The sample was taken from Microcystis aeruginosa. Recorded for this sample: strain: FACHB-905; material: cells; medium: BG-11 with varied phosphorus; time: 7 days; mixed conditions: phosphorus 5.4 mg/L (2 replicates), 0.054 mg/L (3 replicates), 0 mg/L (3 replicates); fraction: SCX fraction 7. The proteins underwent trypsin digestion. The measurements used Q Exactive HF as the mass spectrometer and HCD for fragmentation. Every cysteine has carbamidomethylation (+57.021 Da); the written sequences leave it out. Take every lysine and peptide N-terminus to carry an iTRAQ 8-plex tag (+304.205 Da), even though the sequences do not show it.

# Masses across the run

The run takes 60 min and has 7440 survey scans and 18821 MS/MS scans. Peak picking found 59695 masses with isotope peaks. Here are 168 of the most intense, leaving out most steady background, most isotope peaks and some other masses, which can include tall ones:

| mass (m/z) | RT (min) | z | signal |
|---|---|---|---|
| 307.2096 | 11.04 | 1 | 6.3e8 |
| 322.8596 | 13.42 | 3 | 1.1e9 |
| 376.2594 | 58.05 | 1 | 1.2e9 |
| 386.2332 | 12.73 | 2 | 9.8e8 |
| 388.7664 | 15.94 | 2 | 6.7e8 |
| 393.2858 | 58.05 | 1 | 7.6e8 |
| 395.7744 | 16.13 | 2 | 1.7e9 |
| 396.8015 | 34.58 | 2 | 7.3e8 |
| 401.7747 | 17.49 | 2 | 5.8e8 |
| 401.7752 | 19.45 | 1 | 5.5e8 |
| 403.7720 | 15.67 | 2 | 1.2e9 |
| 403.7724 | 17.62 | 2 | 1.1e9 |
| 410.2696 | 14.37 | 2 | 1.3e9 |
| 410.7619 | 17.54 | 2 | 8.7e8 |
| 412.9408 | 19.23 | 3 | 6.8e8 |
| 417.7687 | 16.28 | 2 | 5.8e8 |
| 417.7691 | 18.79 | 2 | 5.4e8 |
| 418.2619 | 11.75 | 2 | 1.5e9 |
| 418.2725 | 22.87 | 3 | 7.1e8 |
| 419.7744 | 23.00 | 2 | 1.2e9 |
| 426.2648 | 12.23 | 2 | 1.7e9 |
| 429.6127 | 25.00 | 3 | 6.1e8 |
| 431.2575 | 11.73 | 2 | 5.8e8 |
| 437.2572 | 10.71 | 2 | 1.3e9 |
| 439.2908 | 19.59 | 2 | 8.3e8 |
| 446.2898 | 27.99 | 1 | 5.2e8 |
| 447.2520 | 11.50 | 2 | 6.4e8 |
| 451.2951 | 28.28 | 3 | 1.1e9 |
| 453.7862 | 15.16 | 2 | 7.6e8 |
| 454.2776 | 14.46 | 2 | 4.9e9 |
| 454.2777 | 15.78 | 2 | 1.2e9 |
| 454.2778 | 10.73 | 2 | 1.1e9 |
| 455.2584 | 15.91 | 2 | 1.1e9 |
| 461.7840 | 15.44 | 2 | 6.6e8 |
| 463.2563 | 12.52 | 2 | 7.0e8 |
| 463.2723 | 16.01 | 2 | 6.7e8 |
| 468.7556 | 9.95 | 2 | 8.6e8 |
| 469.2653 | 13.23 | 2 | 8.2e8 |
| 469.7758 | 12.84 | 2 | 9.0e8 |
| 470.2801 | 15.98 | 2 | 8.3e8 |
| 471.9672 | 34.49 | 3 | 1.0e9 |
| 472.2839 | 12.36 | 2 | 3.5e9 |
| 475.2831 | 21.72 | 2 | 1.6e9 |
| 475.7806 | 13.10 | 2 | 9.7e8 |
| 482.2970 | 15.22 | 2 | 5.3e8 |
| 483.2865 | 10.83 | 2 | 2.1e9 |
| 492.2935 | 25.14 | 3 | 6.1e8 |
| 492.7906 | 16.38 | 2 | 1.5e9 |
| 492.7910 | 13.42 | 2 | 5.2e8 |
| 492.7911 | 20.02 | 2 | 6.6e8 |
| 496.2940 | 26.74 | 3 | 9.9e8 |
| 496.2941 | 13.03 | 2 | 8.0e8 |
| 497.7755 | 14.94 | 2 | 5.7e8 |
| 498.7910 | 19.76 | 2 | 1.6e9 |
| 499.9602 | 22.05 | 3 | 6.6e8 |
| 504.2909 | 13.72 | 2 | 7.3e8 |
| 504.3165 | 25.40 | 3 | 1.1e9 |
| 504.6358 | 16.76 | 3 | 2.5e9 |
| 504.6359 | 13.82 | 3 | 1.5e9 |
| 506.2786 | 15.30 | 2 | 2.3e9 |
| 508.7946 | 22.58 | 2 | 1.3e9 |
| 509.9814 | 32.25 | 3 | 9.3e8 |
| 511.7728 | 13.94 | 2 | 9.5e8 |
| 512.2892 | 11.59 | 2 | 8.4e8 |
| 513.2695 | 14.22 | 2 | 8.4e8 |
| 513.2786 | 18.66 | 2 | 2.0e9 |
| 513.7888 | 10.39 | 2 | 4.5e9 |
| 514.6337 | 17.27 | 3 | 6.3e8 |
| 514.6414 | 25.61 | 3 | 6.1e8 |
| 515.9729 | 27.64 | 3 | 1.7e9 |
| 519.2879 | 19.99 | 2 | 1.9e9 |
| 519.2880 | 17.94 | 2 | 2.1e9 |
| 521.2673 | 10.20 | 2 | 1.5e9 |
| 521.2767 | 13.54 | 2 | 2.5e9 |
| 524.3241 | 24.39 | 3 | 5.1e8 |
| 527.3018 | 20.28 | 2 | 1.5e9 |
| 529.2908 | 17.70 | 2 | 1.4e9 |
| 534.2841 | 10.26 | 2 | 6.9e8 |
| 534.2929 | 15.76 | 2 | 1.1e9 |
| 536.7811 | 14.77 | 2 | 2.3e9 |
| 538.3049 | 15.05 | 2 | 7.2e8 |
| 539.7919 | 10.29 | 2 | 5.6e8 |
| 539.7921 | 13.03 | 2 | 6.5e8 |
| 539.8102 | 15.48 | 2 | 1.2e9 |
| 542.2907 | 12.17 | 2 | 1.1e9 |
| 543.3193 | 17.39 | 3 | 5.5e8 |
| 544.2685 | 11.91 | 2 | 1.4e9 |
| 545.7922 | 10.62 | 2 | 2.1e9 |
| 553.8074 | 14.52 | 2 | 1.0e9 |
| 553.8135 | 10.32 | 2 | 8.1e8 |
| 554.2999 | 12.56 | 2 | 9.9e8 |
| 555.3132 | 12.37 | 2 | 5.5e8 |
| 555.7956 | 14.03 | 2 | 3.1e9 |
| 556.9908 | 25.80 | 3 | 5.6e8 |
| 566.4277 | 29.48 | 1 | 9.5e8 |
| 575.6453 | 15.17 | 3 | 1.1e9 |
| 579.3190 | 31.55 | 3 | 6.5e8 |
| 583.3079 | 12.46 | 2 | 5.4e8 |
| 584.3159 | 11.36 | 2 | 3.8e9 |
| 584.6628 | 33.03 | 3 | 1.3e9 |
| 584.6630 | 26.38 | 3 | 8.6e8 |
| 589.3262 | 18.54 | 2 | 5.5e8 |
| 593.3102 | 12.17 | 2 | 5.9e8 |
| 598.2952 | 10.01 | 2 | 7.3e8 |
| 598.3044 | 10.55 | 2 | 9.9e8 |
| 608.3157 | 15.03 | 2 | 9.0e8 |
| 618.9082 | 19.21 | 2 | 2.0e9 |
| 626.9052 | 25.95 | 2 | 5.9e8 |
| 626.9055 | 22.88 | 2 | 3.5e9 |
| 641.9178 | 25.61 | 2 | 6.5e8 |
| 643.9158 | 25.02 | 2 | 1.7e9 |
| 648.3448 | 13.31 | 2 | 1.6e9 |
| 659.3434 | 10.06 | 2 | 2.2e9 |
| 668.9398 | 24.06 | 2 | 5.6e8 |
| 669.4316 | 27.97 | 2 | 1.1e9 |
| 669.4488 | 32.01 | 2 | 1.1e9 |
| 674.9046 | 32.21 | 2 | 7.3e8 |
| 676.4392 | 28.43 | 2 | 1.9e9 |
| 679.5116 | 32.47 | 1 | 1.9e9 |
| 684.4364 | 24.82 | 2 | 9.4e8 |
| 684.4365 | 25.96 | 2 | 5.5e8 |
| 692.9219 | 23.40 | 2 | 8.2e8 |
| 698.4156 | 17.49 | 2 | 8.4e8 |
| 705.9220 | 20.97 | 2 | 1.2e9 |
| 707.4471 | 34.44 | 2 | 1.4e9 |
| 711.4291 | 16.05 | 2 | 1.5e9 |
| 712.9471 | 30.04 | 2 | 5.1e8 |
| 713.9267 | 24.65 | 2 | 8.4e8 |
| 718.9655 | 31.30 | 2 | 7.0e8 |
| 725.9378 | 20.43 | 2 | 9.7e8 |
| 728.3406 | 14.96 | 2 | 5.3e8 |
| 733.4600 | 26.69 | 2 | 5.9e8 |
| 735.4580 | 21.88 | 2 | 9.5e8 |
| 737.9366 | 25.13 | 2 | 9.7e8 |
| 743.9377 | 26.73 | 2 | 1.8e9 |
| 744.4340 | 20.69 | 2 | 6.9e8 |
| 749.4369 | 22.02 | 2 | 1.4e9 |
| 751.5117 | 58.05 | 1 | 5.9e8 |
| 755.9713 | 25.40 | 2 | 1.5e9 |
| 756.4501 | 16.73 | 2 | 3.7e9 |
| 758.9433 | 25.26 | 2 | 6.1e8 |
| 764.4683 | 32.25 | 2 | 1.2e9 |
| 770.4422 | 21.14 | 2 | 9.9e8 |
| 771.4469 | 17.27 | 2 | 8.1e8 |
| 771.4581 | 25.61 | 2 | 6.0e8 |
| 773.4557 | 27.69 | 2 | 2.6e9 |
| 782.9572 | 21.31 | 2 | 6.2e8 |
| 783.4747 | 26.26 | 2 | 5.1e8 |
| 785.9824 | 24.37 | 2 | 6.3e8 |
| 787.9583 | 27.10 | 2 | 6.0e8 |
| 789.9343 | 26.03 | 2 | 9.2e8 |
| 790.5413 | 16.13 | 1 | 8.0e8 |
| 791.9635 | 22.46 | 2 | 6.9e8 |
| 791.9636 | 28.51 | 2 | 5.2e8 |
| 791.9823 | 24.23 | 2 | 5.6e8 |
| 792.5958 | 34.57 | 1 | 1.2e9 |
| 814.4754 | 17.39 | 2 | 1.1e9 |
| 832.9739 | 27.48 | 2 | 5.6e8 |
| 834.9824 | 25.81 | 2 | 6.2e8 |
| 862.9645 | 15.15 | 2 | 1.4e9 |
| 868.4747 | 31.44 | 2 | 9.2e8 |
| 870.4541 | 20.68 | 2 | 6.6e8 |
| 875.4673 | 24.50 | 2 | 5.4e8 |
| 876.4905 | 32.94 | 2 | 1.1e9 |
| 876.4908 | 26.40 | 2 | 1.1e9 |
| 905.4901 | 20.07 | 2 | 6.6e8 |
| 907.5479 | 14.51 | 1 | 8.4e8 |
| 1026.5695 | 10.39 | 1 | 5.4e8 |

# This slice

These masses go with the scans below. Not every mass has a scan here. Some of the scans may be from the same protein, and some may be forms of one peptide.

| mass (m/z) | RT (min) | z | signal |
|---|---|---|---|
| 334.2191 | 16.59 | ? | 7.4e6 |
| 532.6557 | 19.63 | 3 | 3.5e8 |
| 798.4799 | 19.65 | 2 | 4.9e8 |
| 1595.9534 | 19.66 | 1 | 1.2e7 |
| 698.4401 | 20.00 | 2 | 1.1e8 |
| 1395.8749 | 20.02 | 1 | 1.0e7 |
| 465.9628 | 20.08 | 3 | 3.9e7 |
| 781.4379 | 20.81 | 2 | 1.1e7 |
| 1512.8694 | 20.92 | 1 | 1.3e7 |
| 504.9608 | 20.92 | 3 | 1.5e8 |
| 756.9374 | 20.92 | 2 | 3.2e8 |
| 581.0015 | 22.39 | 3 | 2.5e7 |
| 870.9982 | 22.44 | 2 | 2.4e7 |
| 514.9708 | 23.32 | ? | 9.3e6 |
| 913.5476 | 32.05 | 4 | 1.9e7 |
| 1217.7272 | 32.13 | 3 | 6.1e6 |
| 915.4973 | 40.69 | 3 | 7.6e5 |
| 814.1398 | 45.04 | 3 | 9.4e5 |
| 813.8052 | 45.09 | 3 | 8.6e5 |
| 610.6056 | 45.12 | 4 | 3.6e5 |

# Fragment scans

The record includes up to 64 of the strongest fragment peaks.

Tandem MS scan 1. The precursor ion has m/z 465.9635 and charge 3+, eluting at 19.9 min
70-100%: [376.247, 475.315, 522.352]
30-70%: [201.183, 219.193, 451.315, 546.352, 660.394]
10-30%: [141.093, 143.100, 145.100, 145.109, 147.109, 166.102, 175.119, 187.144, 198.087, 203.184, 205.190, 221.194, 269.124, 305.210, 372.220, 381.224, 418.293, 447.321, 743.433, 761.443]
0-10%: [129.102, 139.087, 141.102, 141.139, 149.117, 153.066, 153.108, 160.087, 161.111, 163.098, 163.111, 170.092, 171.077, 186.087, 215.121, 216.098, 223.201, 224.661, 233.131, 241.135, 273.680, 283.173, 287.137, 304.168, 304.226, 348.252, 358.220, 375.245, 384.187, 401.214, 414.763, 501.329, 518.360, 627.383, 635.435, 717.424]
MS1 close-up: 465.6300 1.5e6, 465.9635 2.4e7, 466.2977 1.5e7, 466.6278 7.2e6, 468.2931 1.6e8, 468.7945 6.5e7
Proposed sequence: AVANTLAK
Est. probability: 0.99
Source protein: Dihydrolipoamide acetyltransferase component of pyruvate dehydrogenase complex (MAE_59640, B0JJ78)
Matched peaks:
  451.315 y1
  522.352 y2
  635.435 y3
  376.247 b1
  475.315 b2
  546.352 b3
  660.394 b4
  761.443 b5
  743.433 b5-18
  348.252 a1
  447.321 a2
  518.360 a3
  186.087 int. AN
  198.087 int. NT-18
  216.098 int. NT
  305.210 cleaved tag

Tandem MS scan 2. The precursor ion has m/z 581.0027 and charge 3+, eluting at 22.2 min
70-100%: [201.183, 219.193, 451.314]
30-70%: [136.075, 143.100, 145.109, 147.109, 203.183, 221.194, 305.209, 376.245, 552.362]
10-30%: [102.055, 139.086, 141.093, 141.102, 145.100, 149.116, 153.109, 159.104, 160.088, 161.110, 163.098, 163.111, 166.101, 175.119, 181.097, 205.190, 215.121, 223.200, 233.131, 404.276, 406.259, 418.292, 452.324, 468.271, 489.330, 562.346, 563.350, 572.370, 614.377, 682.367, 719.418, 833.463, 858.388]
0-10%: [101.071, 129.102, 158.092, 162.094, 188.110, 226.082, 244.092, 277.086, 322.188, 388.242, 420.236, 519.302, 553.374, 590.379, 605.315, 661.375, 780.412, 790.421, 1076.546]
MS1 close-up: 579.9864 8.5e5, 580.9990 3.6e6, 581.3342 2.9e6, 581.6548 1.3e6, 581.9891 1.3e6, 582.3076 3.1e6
Proposed sequence: ALTENAGDITK
Est. probability: 0.99
Source protein: Elongation factor Ts (tsf, B0JTL3)
Matched peaks:
  451.314 y1
  552.362 y2
  376.245 b1
  489.330 b2
  590.379 b3
  719.418 b4
  833.463 b5
  1076.546 b8
  572.370 b3-18
  102.055 immonium E
  305.209 cleaved tag

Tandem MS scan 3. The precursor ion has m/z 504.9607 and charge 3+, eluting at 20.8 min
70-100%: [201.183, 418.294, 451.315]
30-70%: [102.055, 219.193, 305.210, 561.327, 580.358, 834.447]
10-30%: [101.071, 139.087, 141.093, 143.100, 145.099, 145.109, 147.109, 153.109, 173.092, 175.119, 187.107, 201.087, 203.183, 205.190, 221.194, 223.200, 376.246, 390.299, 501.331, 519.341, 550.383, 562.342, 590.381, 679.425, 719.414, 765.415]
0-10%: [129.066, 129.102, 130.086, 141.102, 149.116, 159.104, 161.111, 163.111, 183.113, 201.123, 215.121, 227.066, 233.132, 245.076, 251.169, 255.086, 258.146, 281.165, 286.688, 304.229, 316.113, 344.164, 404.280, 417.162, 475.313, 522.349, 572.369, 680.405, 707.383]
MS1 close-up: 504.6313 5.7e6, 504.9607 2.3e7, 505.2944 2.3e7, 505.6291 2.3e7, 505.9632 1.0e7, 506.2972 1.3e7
Proposed sequence: ITAEDVEK
Est. probability: 0.99
Source protein: Dihydrolipoamide acetyltransferase component of pyruvate dehydrogenase complex (MAE_59640, B0JJ78)
Matched peaks:
  451.315 y1
  580.358 y2
  679.425 y3
  418.294 b1
  519.341 b2
  590.381 b3
  719.414 b4
  834.447 b5
  562.342 y2-18
  501.331 b2-18
  572.369 b3-18
  390.299 a1
  316.113 int. AED
  417.162 int. TAED
  102.055 immonium E
  305.210 cleaved tag

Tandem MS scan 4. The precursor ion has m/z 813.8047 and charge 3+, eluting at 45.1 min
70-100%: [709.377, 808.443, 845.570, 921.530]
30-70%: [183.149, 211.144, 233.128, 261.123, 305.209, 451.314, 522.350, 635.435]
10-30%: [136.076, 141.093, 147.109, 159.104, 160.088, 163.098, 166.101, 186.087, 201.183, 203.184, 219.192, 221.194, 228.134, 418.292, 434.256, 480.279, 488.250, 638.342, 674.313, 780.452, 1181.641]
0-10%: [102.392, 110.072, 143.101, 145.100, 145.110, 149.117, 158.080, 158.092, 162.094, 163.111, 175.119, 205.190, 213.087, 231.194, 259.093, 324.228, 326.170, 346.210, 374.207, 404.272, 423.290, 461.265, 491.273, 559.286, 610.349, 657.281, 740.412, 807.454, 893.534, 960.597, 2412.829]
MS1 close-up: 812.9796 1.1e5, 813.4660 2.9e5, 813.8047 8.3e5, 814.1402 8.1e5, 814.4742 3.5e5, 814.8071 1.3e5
Proposed sequence: EGFAVLPYINADPLLAK
Est. probability: 0.99
Source protein: Thiazole synthase (thiG, B0JUA9)
Matched peaks:
  451.314 y1
  522.350 y2
  635.435 y3
  845.570 y5
  423.290 y5(2+)
  960.597 y6
  434.256 b1
  491.273 b2
  638.342 b3
  709.377 b4
  808.443 b5
  921.530 b6
  1181.641 b8
  610.349 a3
  780.452 a5
  893.534 a6
  158.092 int. NA-28
  183.149 int. LP-28
  186.087 int. NA
  211.144 int. LP
  213.087 int. DP
  228.134 int. IN
  233.128 int. PY-28
  261.123 int. PY
  324.228 int. PLL
  326.170 int. DPL
  374.207 int. LPY
  488.250 int. PYIN
  559.286 int. PYINA
  674.313 int. PYINAD
  136.076 immonium Y
  305.209 cleaved tag

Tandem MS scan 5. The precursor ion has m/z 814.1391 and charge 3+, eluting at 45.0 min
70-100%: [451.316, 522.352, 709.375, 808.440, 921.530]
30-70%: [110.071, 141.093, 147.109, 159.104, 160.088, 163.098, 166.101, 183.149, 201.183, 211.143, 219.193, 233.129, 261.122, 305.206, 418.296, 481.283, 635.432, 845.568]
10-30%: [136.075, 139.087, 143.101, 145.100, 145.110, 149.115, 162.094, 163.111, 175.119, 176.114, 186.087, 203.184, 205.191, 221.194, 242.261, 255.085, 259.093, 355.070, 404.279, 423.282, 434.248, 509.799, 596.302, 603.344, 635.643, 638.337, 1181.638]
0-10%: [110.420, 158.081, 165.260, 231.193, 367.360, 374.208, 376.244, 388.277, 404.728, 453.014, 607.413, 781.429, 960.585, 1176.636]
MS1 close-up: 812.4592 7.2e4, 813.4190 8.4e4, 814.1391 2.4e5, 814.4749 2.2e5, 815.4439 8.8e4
Proposed sequence: EGFAVLPYINADPLLAK via the M+1 peak
Est. probability: 0.90
Lower-ranked matches: EGFAVLPYIN(+0.98)ADPLLAK, probability 0.05
Source protein: Thiazole synthase (thiG, B0JUA9)
Matched peaks (top candidate):
  451.316 y1
  522.352 y2
  635.432 y3
  845.568 y5
  423.282 y5(2+)
  960.585 y6
  434.248 b1
  638.337 b3
  709.375 b4
  808.440 b5
  921.530 b6
  1181.638 b8
  136.075 immonium Y

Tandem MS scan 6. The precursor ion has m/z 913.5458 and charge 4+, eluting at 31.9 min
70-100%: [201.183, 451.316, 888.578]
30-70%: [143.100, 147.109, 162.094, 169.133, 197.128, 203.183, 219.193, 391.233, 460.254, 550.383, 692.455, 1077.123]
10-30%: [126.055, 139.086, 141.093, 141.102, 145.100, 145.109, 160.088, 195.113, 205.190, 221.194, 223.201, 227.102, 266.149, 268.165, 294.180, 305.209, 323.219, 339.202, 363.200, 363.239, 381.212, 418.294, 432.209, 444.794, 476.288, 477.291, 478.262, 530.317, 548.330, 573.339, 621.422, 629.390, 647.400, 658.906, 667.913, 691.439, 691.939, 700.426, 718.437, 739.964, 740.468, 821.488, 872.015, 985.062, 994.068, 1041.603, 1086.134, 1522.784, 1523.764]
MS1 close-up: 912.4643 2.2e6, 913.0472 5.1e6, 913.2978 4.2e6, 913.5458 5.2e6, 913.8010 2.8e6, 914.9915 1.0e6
Proposed sequence: TATAAPSKPVETPEIAPPPVSIPVAAVK
Est. probability: 0.90
Source protein: Dihydrolipoamide acetyltransferase component of pyruvate dehydrogenase complex (MAE_59640, B0JJ78)
Matched peaks:
  451.316 y1
  550.383 y2
  621.422 y3
  692.455 y4
  888.578 y6
  444.794 y6(2+)
  691.439 y11(2+)
  739.964 y12(2+)
  477.291 b2
  266.149 int. APP
  268.165 int. PVA
  294.180 int. PPV
  339.202 int. PVAA
  363.200 int. APPP
  381.212 int. PPVS
  391.233 int. PPPV
  478.262 int. PPPVS
  305.209 cleaved tag
  691.939 y11(2+) isotope
  740.468 y12(2+) isotope

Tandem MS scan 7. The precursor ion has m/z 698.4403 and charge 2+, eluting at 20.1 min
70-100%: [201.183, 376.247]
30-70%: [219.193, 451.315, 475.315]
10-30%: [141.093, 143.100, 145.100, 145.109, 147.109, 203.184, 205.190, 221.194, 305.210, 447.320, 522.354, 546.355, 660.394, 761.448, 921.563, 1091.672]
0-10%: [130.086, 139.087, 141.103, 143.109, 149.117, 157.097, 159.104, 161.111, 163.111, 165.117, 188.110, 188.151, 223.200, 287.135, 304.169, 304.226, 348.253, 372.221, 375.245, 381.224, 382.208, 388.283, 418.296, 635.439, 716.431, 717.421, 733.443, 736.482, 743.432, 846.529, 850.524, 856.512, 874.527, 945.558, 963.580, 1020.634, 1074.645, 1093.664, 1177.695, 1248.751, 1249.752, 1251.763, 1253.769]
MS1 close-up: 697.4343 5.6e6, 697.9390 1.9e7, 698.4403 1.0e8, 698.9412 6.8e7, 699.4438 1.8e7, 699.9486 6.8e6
Same neutral mass as scan 1, in a different charge state and at about the same time. Shared peaks include scan 1's b1, b2, b3, b4, b5, y1, y2 and y3.
Proposed sequence: AVANTLAK
Est. probability: 0.99
Source protein: Dihydrolipoamide acetyltransferase component of pyruvate dehydrogenase complex (MAE_59640, B0JJ78)
Matched peaks:
  451.315 y1
  522.354 y2
  635.439 y3
  736.482 y4
  850.524 y5
  921.563 y6
  1020.634 y7
  376.247 b1
  475.315 b2
  546.355 b3
  660.394 b4
  761.448 b5
  874.527 b6
  945.558 b7
  743.432 b5-18
  856.512 b6-18
  348.253 a1
  447.320 a2
  733.443 a5
  846.529 a6
  287.135 int. ANT
  305.210 cleaved tag

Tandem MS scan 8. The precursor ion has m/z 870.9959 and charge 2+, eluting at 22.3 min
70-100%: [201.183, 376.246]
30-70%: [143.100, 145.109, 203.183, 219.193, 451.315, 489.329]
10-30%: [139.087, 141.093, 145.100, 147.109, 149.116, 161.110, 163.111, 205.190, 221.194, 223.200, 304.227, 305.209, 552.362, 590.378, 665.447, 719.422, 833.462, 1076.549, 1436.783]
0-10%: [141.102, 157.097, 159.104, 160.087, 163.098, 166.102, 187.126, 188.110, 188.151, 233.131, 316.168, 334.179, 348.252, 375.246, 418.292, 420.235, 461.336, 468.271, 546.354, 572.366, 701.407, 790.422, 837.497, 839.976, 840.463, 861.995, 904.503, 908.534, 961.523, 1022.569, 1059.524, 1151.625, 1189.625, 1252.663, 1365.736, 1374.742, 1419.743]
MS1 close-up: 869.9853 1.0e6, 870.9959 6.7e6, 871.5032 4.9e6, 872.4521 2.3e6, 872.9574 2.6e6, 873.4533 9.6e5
Same neutral mass as scan 2, at another charge and at about the same time. Shared peaks include scan 2's b1, b2, b3, b4, b5, b8, y1 and y2.
Proposed sequence: ALTENAGDITK
Est. probability: 0.99
Source protein: Elongation factor Ts (tsf, B0JTL3)
Matched peaks:
  451.315 y1
  552.362 y2
  665.447 y3
  837.497 y5
  908.534 y6
  1022.569 y7
  1151.625 y8
  1252.663 y9
  1365.736 y10
  376.246 b1
  489.329 b2
  590.378 b3
  719.422 b4
  833.462 b5
  904.503 b6
  961.523 b7
  1076.549 b8
  1189.625 b9
  572.366 b3-18
  701.407 b4-18
  1059.524 b8-17
  348.252 a1
  461.336 a2
  861.995 precursor-18(2+)
  305.209 cleaved tag

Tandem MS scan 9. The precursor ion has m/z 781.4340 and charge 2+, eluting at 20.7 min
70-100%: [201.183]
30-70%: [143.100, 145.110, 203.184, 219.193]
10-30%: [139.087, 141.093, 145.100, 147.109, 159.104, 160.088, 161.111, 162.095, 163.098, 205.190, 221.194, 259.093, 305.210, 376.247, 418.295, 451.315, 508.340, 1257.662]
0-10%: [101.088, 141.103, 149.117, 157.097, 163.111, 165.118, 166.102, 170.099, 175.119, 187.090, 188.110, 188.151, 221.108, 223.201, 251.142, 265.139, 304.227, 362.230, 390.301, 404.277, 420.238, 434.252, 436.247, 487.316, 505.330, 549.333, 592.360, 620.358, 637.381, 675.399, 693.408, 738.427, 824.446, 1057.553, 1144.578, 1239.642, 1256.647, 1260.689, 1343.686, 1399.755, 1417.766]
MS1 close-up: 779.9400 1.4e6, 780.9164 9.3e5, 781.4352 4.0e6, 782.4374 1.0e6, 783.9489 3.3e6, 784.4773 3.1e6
Proposed sequence: LSSTMTEGK
Est. probability: 0.99
Source protein: Dihydrolipoamide acetyltransferase component of pyruvate dehydrogenase complex (MAE_59640, B0JJ78)
Matched peaks:
  451.315 y1
  508.340 y2
  637.381 y3
  738.427 y4
  1057.553 y7
  1144.578 y8
  418.295 b1
  505.330 b2
  592.360 b3
  693.408 b4
  824.446 b5
  620.358 y3-17
  487.316 b2-18
  675.399 b4-18
  390.301 a1
  305.210 cleaved tag

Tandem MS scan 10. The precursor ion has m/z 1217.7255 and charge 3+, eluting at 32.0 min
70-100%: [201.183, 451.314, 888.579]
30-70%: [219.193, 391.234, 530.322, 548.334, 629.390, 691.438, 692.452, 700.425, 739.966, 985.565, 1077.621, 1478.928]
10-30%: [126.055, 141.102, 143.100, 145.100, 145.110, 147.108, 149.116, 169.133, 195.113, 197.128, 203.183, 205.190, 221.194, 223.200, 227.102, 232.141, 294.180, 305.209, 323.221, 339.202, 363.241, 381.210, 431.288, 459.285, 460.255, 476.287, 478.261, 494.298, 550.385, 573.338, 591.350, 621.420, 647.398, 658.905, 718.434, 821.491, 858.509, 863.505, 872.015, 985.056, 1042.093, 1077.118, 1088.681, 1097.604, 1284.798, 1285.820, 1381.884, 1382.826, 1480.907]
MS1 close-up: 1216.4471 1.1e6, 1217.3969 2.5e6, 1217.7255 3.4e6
Same neutral mass as scan 6, in a different charge state and at about the same time. The peaks in common include that scan's y1, y2, y3, y4, y6, y11(2+) and y12(2+).
Proposed sequence: TATAAPSKPVETPEIAPPPVSIPVAAVK
Est. probability: 0.90
Source protein: Dihydrolipoamide acetyltransferase component of pyruvate dehydrogenase complex (MAE_59640, B0JJ78)
Matched peaks:
  451.314 y1
  550.385 y2
  621.420 y3
  692.452 y4
  888.579 y6
  1088.681 y8
  1284.798 y10
  1381.884 y11
  691.438 y11(2+)
  1478.928 y12
  739.966 y12(2+)
  459.285 b2-18
  294.180 int. PPV
  339.202 int. PVAA
  381.210 int. PPVS
  391.234 int. PPPV
  478.261 int. PPPVS
  494.298 int. PPVSI
  591.350 int. PPPVSI

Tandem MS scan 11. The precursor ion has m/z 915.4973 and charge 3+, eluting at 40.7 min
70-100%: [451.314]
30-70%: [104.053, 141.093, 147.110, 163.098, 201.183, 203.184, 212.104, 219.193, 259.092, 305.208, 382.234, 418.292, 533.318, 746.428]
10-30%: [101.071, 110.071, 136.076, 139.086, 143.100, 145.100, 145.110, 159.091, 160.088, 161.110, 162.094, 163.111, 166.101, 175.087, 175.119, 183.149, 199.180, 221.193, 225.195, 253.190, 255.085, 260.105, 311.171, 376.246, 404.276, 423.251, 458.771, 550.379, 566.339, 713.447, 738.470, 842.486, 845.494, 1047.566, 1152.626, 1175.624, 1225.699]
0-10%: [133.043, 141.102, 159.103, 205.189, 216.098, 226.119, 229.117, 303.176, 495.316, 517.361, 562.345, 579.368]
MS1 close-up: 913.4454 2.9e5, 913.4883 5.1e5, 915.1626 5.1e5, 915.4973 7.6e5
Proposed sequence: LVNDVAMQIAACPNVEYVK via the M+2 peak
Est. probability: 0.98
Source protein: Elongation factor Ts (tsf, B0JTL3)
Matched peaks:
  451.314 y1
  550.379 y2
  713.447 y3
  842.486 y4
  1152.626 y7
  418.292 b1
  517.361 b2
  746.428 b4
  845.494 b5
  1047.566 b7
  1175.624 b8
  311.171 int. PNV
  101.071 immonium Q
  104.053 immonium M
  133.043 immonium C(cam)
  136.076 immonium Y
  305.208 cleaved tag

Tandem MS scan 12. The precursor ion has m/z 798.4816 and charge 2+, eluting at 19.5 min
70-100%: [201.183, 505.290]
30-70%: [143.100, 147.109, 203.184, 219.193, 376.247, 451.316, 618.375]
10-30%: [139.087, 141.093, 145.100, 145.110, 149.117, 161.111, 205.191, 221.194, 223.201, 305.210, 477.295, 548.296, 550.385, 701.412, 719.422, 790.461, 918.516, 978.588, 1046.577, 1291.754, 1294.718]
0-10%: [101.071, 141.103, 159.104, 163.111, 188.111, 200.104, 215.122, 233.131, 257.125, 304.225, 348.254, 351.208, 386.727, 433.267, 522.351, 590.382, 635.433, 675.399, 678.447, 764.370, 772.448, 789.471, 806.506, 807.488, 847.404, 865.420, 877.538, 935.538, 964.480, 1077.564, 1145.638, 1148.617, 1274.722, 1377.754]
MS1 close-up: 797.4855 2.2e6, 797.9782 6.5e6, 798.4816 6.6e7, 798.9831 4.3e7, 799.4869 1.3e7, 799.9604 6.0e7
Proposed sequence: AEITAQQVK
Est. probability: 0.99
Source protein: Elongation factor Ts (tsf, B0JTL3)
Matched peaks:
  451.316 y1
  550.385 y2
  678.447 y3
  806.506 y4
  877.538 y5
  978.588 y6
  376.247 b1
  505.290 b2
  618.375 b3
  719.422 b4
  790.461 b5
  918.516 b6
  1046.577 b7
  1145.638 b8
  701.412 b4-18
  772.448 b5-18
  348.254 a1
  477.295 a2
  590.382 a3
  789.471 precursor-18(2+)
  200.104 int. AQ
  257.125 int. QQ
  101.071 immonium Q
  305.210 cleaved tag

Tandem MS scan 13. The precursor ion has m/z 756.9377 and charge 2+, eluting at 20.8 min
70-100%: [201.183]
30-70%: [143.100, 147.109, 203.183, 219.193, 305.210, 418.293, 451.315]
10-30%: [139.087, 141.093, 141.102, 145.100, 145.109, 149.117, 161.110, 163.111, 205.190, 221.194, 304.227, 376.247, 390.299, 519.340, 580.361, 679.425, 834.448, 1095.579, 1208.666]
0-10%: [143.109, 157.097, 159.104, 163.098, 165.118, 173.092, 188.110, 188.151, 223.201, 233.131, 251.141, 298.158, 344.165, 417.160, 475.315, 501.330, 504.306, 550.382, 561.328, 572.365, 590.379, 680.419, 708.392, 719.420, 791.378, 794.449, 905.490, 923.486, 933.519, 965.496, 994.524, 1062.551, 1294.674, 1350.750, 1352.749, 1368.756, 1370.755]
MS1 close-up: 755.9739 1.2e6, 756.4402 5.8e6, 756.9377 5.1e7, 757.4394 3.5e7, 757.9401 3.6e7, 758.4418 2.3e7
Same neutral mass as scan 3, at another charge and at about the same time. The peaks in common include that scan's b1, b2, b3, b4, b5, y1, y2 and y3.
Proposed sequence: ITAEDVEK
Est. probability: 0.99
Source protein: Dihydrolipoamide acetyltransferase component of pyruvate dehydrogenase complex (MAE_59640, B0JJ78)
Matched peaks:
  451.315 y1
  580.361 y2
  679.425 y3
  794.449 y4
  923.486 y5
  994.524 y6
  1095.579 y7
  418.293 b1
  519.340 b2
  590.379 b3
  719.420 b4
  834.448 b5
  933.519 b6
  1062.551 b7
  905.490 y5-18
  501.330 b2-18
  572.365 b3-18
  390.299 a1
  417.160 int. TAED
  305.210 cleaved tag

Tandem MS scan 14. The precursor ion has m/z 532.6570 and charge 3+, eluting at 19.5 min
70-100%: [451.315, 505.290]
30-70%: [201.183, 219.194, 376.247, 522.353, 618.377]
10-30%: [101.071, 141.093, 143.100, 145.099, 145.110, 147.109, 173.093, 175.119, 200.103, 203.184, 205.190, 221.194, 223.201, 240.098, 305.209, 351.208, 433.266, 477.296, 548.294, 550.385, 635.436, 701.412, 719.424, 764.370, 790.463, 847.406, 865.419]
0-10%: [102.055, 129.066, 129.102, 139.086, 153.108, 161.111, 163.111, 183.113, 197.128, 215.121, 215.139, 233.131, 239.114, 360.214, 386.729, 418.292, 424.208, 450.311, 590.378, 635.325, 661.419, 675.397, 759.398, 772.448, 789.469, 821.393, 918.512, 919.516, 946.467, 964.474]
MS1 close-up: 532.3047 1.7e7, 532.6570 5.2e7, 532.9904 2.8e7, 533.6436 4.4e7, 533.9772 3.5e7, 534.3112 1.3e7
Same neutral mass as scan 12, in a different charge state and at about the same time. The peaks in common include scan 12's b1, b2, b3, b4, b5, b6, y1 and y2.
Proposed sequence: AEITAQQVK
Est. probability: 0.99
Source protein: Elongation factor Ts (tsf, B0JTL3)
Matched peaks:
  451.315 y1
  550.385 y2
  376.247 b1
  505.290 b2
  618.377 b3
  719.424 b4
  790.463 b5
  918.512 b6
  661.419 y3-17
  789.469 y4-17
  701.412 b4-18
  772.448 b5-18
  477.296 a2
  590.378 a3
  101.071 immonium Q
  102.055 immonium E
  305.209 cleaved tag
  919.516 b6 isotope

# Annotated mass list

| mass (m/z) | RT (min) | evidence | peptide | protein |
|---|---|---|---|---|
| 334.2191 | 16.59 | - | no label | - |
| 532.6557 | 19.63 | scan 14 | AEITAQQVK | tsf |
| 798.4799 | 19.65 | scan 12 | AEITAQQVK | tsf |
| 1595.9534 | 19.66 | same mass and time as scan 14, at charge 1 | AEITAQQVK | tsf |
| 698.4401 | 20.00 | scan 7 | AVANTLAK | Dihydrolipoamide acetyltransferase component of pyruvate dehydrogenase complex (B0JJ78) |
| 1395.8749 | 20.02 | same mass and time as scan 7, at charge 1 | AVANTLAK | Dihydrolipoamide acetyltransferase component of pyruvate dehydrogenase complex (B0JJ78) |
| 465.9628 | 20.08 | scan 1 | AVANTLAK | Dihydrolipoamide acetyltransferase component of pyruvate dehydrogenase complex (B0JJ78) |
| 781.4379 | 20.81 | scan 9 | LSSTMTEGK | Dihydrolipoamide acetyltransferase component of pyruvate dehydrogenase complex (B0JJ78) |
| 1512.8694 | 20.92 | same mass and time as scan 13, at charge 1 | ITAEDVEK | Dihydrolipoamide acetyltransferase component of pyruvate dehydrogenase complex (B0JJ78) |
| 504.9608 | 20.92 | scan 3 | ITAEDVEK | Dihydrolipoamide acetyltransferase component of pyruvate dehydrogenase complex (B0JJ78) |
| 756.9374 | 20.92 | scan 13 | ITAEDVEK | Dihydrolipoamide acetyltransferase component of pyruvate dehydrogenase complex (B0JJ78) |
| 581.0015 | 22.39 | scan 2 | ALTENAGDITK | tsf |
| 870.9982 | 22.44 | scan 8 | ALTENAGDITK | tsf |
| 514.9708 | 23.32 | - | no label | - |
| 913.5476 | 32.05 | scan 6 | TATAAPSKPVETPEIAPPPVSIPVAAVK | Dihydrolipoamide acetyltransferase component of pyruvate dehydrogenase complex (B0JJ78) |
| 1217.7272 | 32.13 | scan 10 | TATAAPSKPVETPEIAPPPVSIPVAAVK | Dihydrolipoamide acetyltransferase component of pyruvate dehydrogenase complex (B0JJ78) |
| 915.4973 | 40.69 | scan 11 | LVNDVAMQIAACPNVEYVK via the M+2 peak | tsf |
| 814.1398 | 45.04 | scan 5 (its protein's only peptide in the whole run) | EGFAVLPYINADPLLAK via the M+1 peak | thiG (rests on one peptide) |
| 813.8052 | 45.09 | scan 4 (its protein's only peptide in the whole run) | EGFAVLPYINADPLLAK | thiG (rests on one peptide) |
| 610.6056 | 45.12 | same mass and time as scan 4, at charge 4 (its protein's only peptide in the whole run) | EGFAVLPYINADPLLAK | thiG (rests on one peptide) |

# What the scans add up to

- Scans 1, 3, 6, 7, 9, 10 and 13: 4 peptides of Dihydrolipoamide acetyltransferase component of pyruvate dehydrogenase complex (MAE_59640, B0JJ78). These scans cover residues 10-18, 92-119, 153-160 and 254-261 of its 419 residues.
- Scans 2, 8, 11, 12 and 14: 3 peptides of Elongation factor Ts (tsf, B0JTL3). These scans cover residues 2-10, 26-36 and 94-112 of its 251 residues.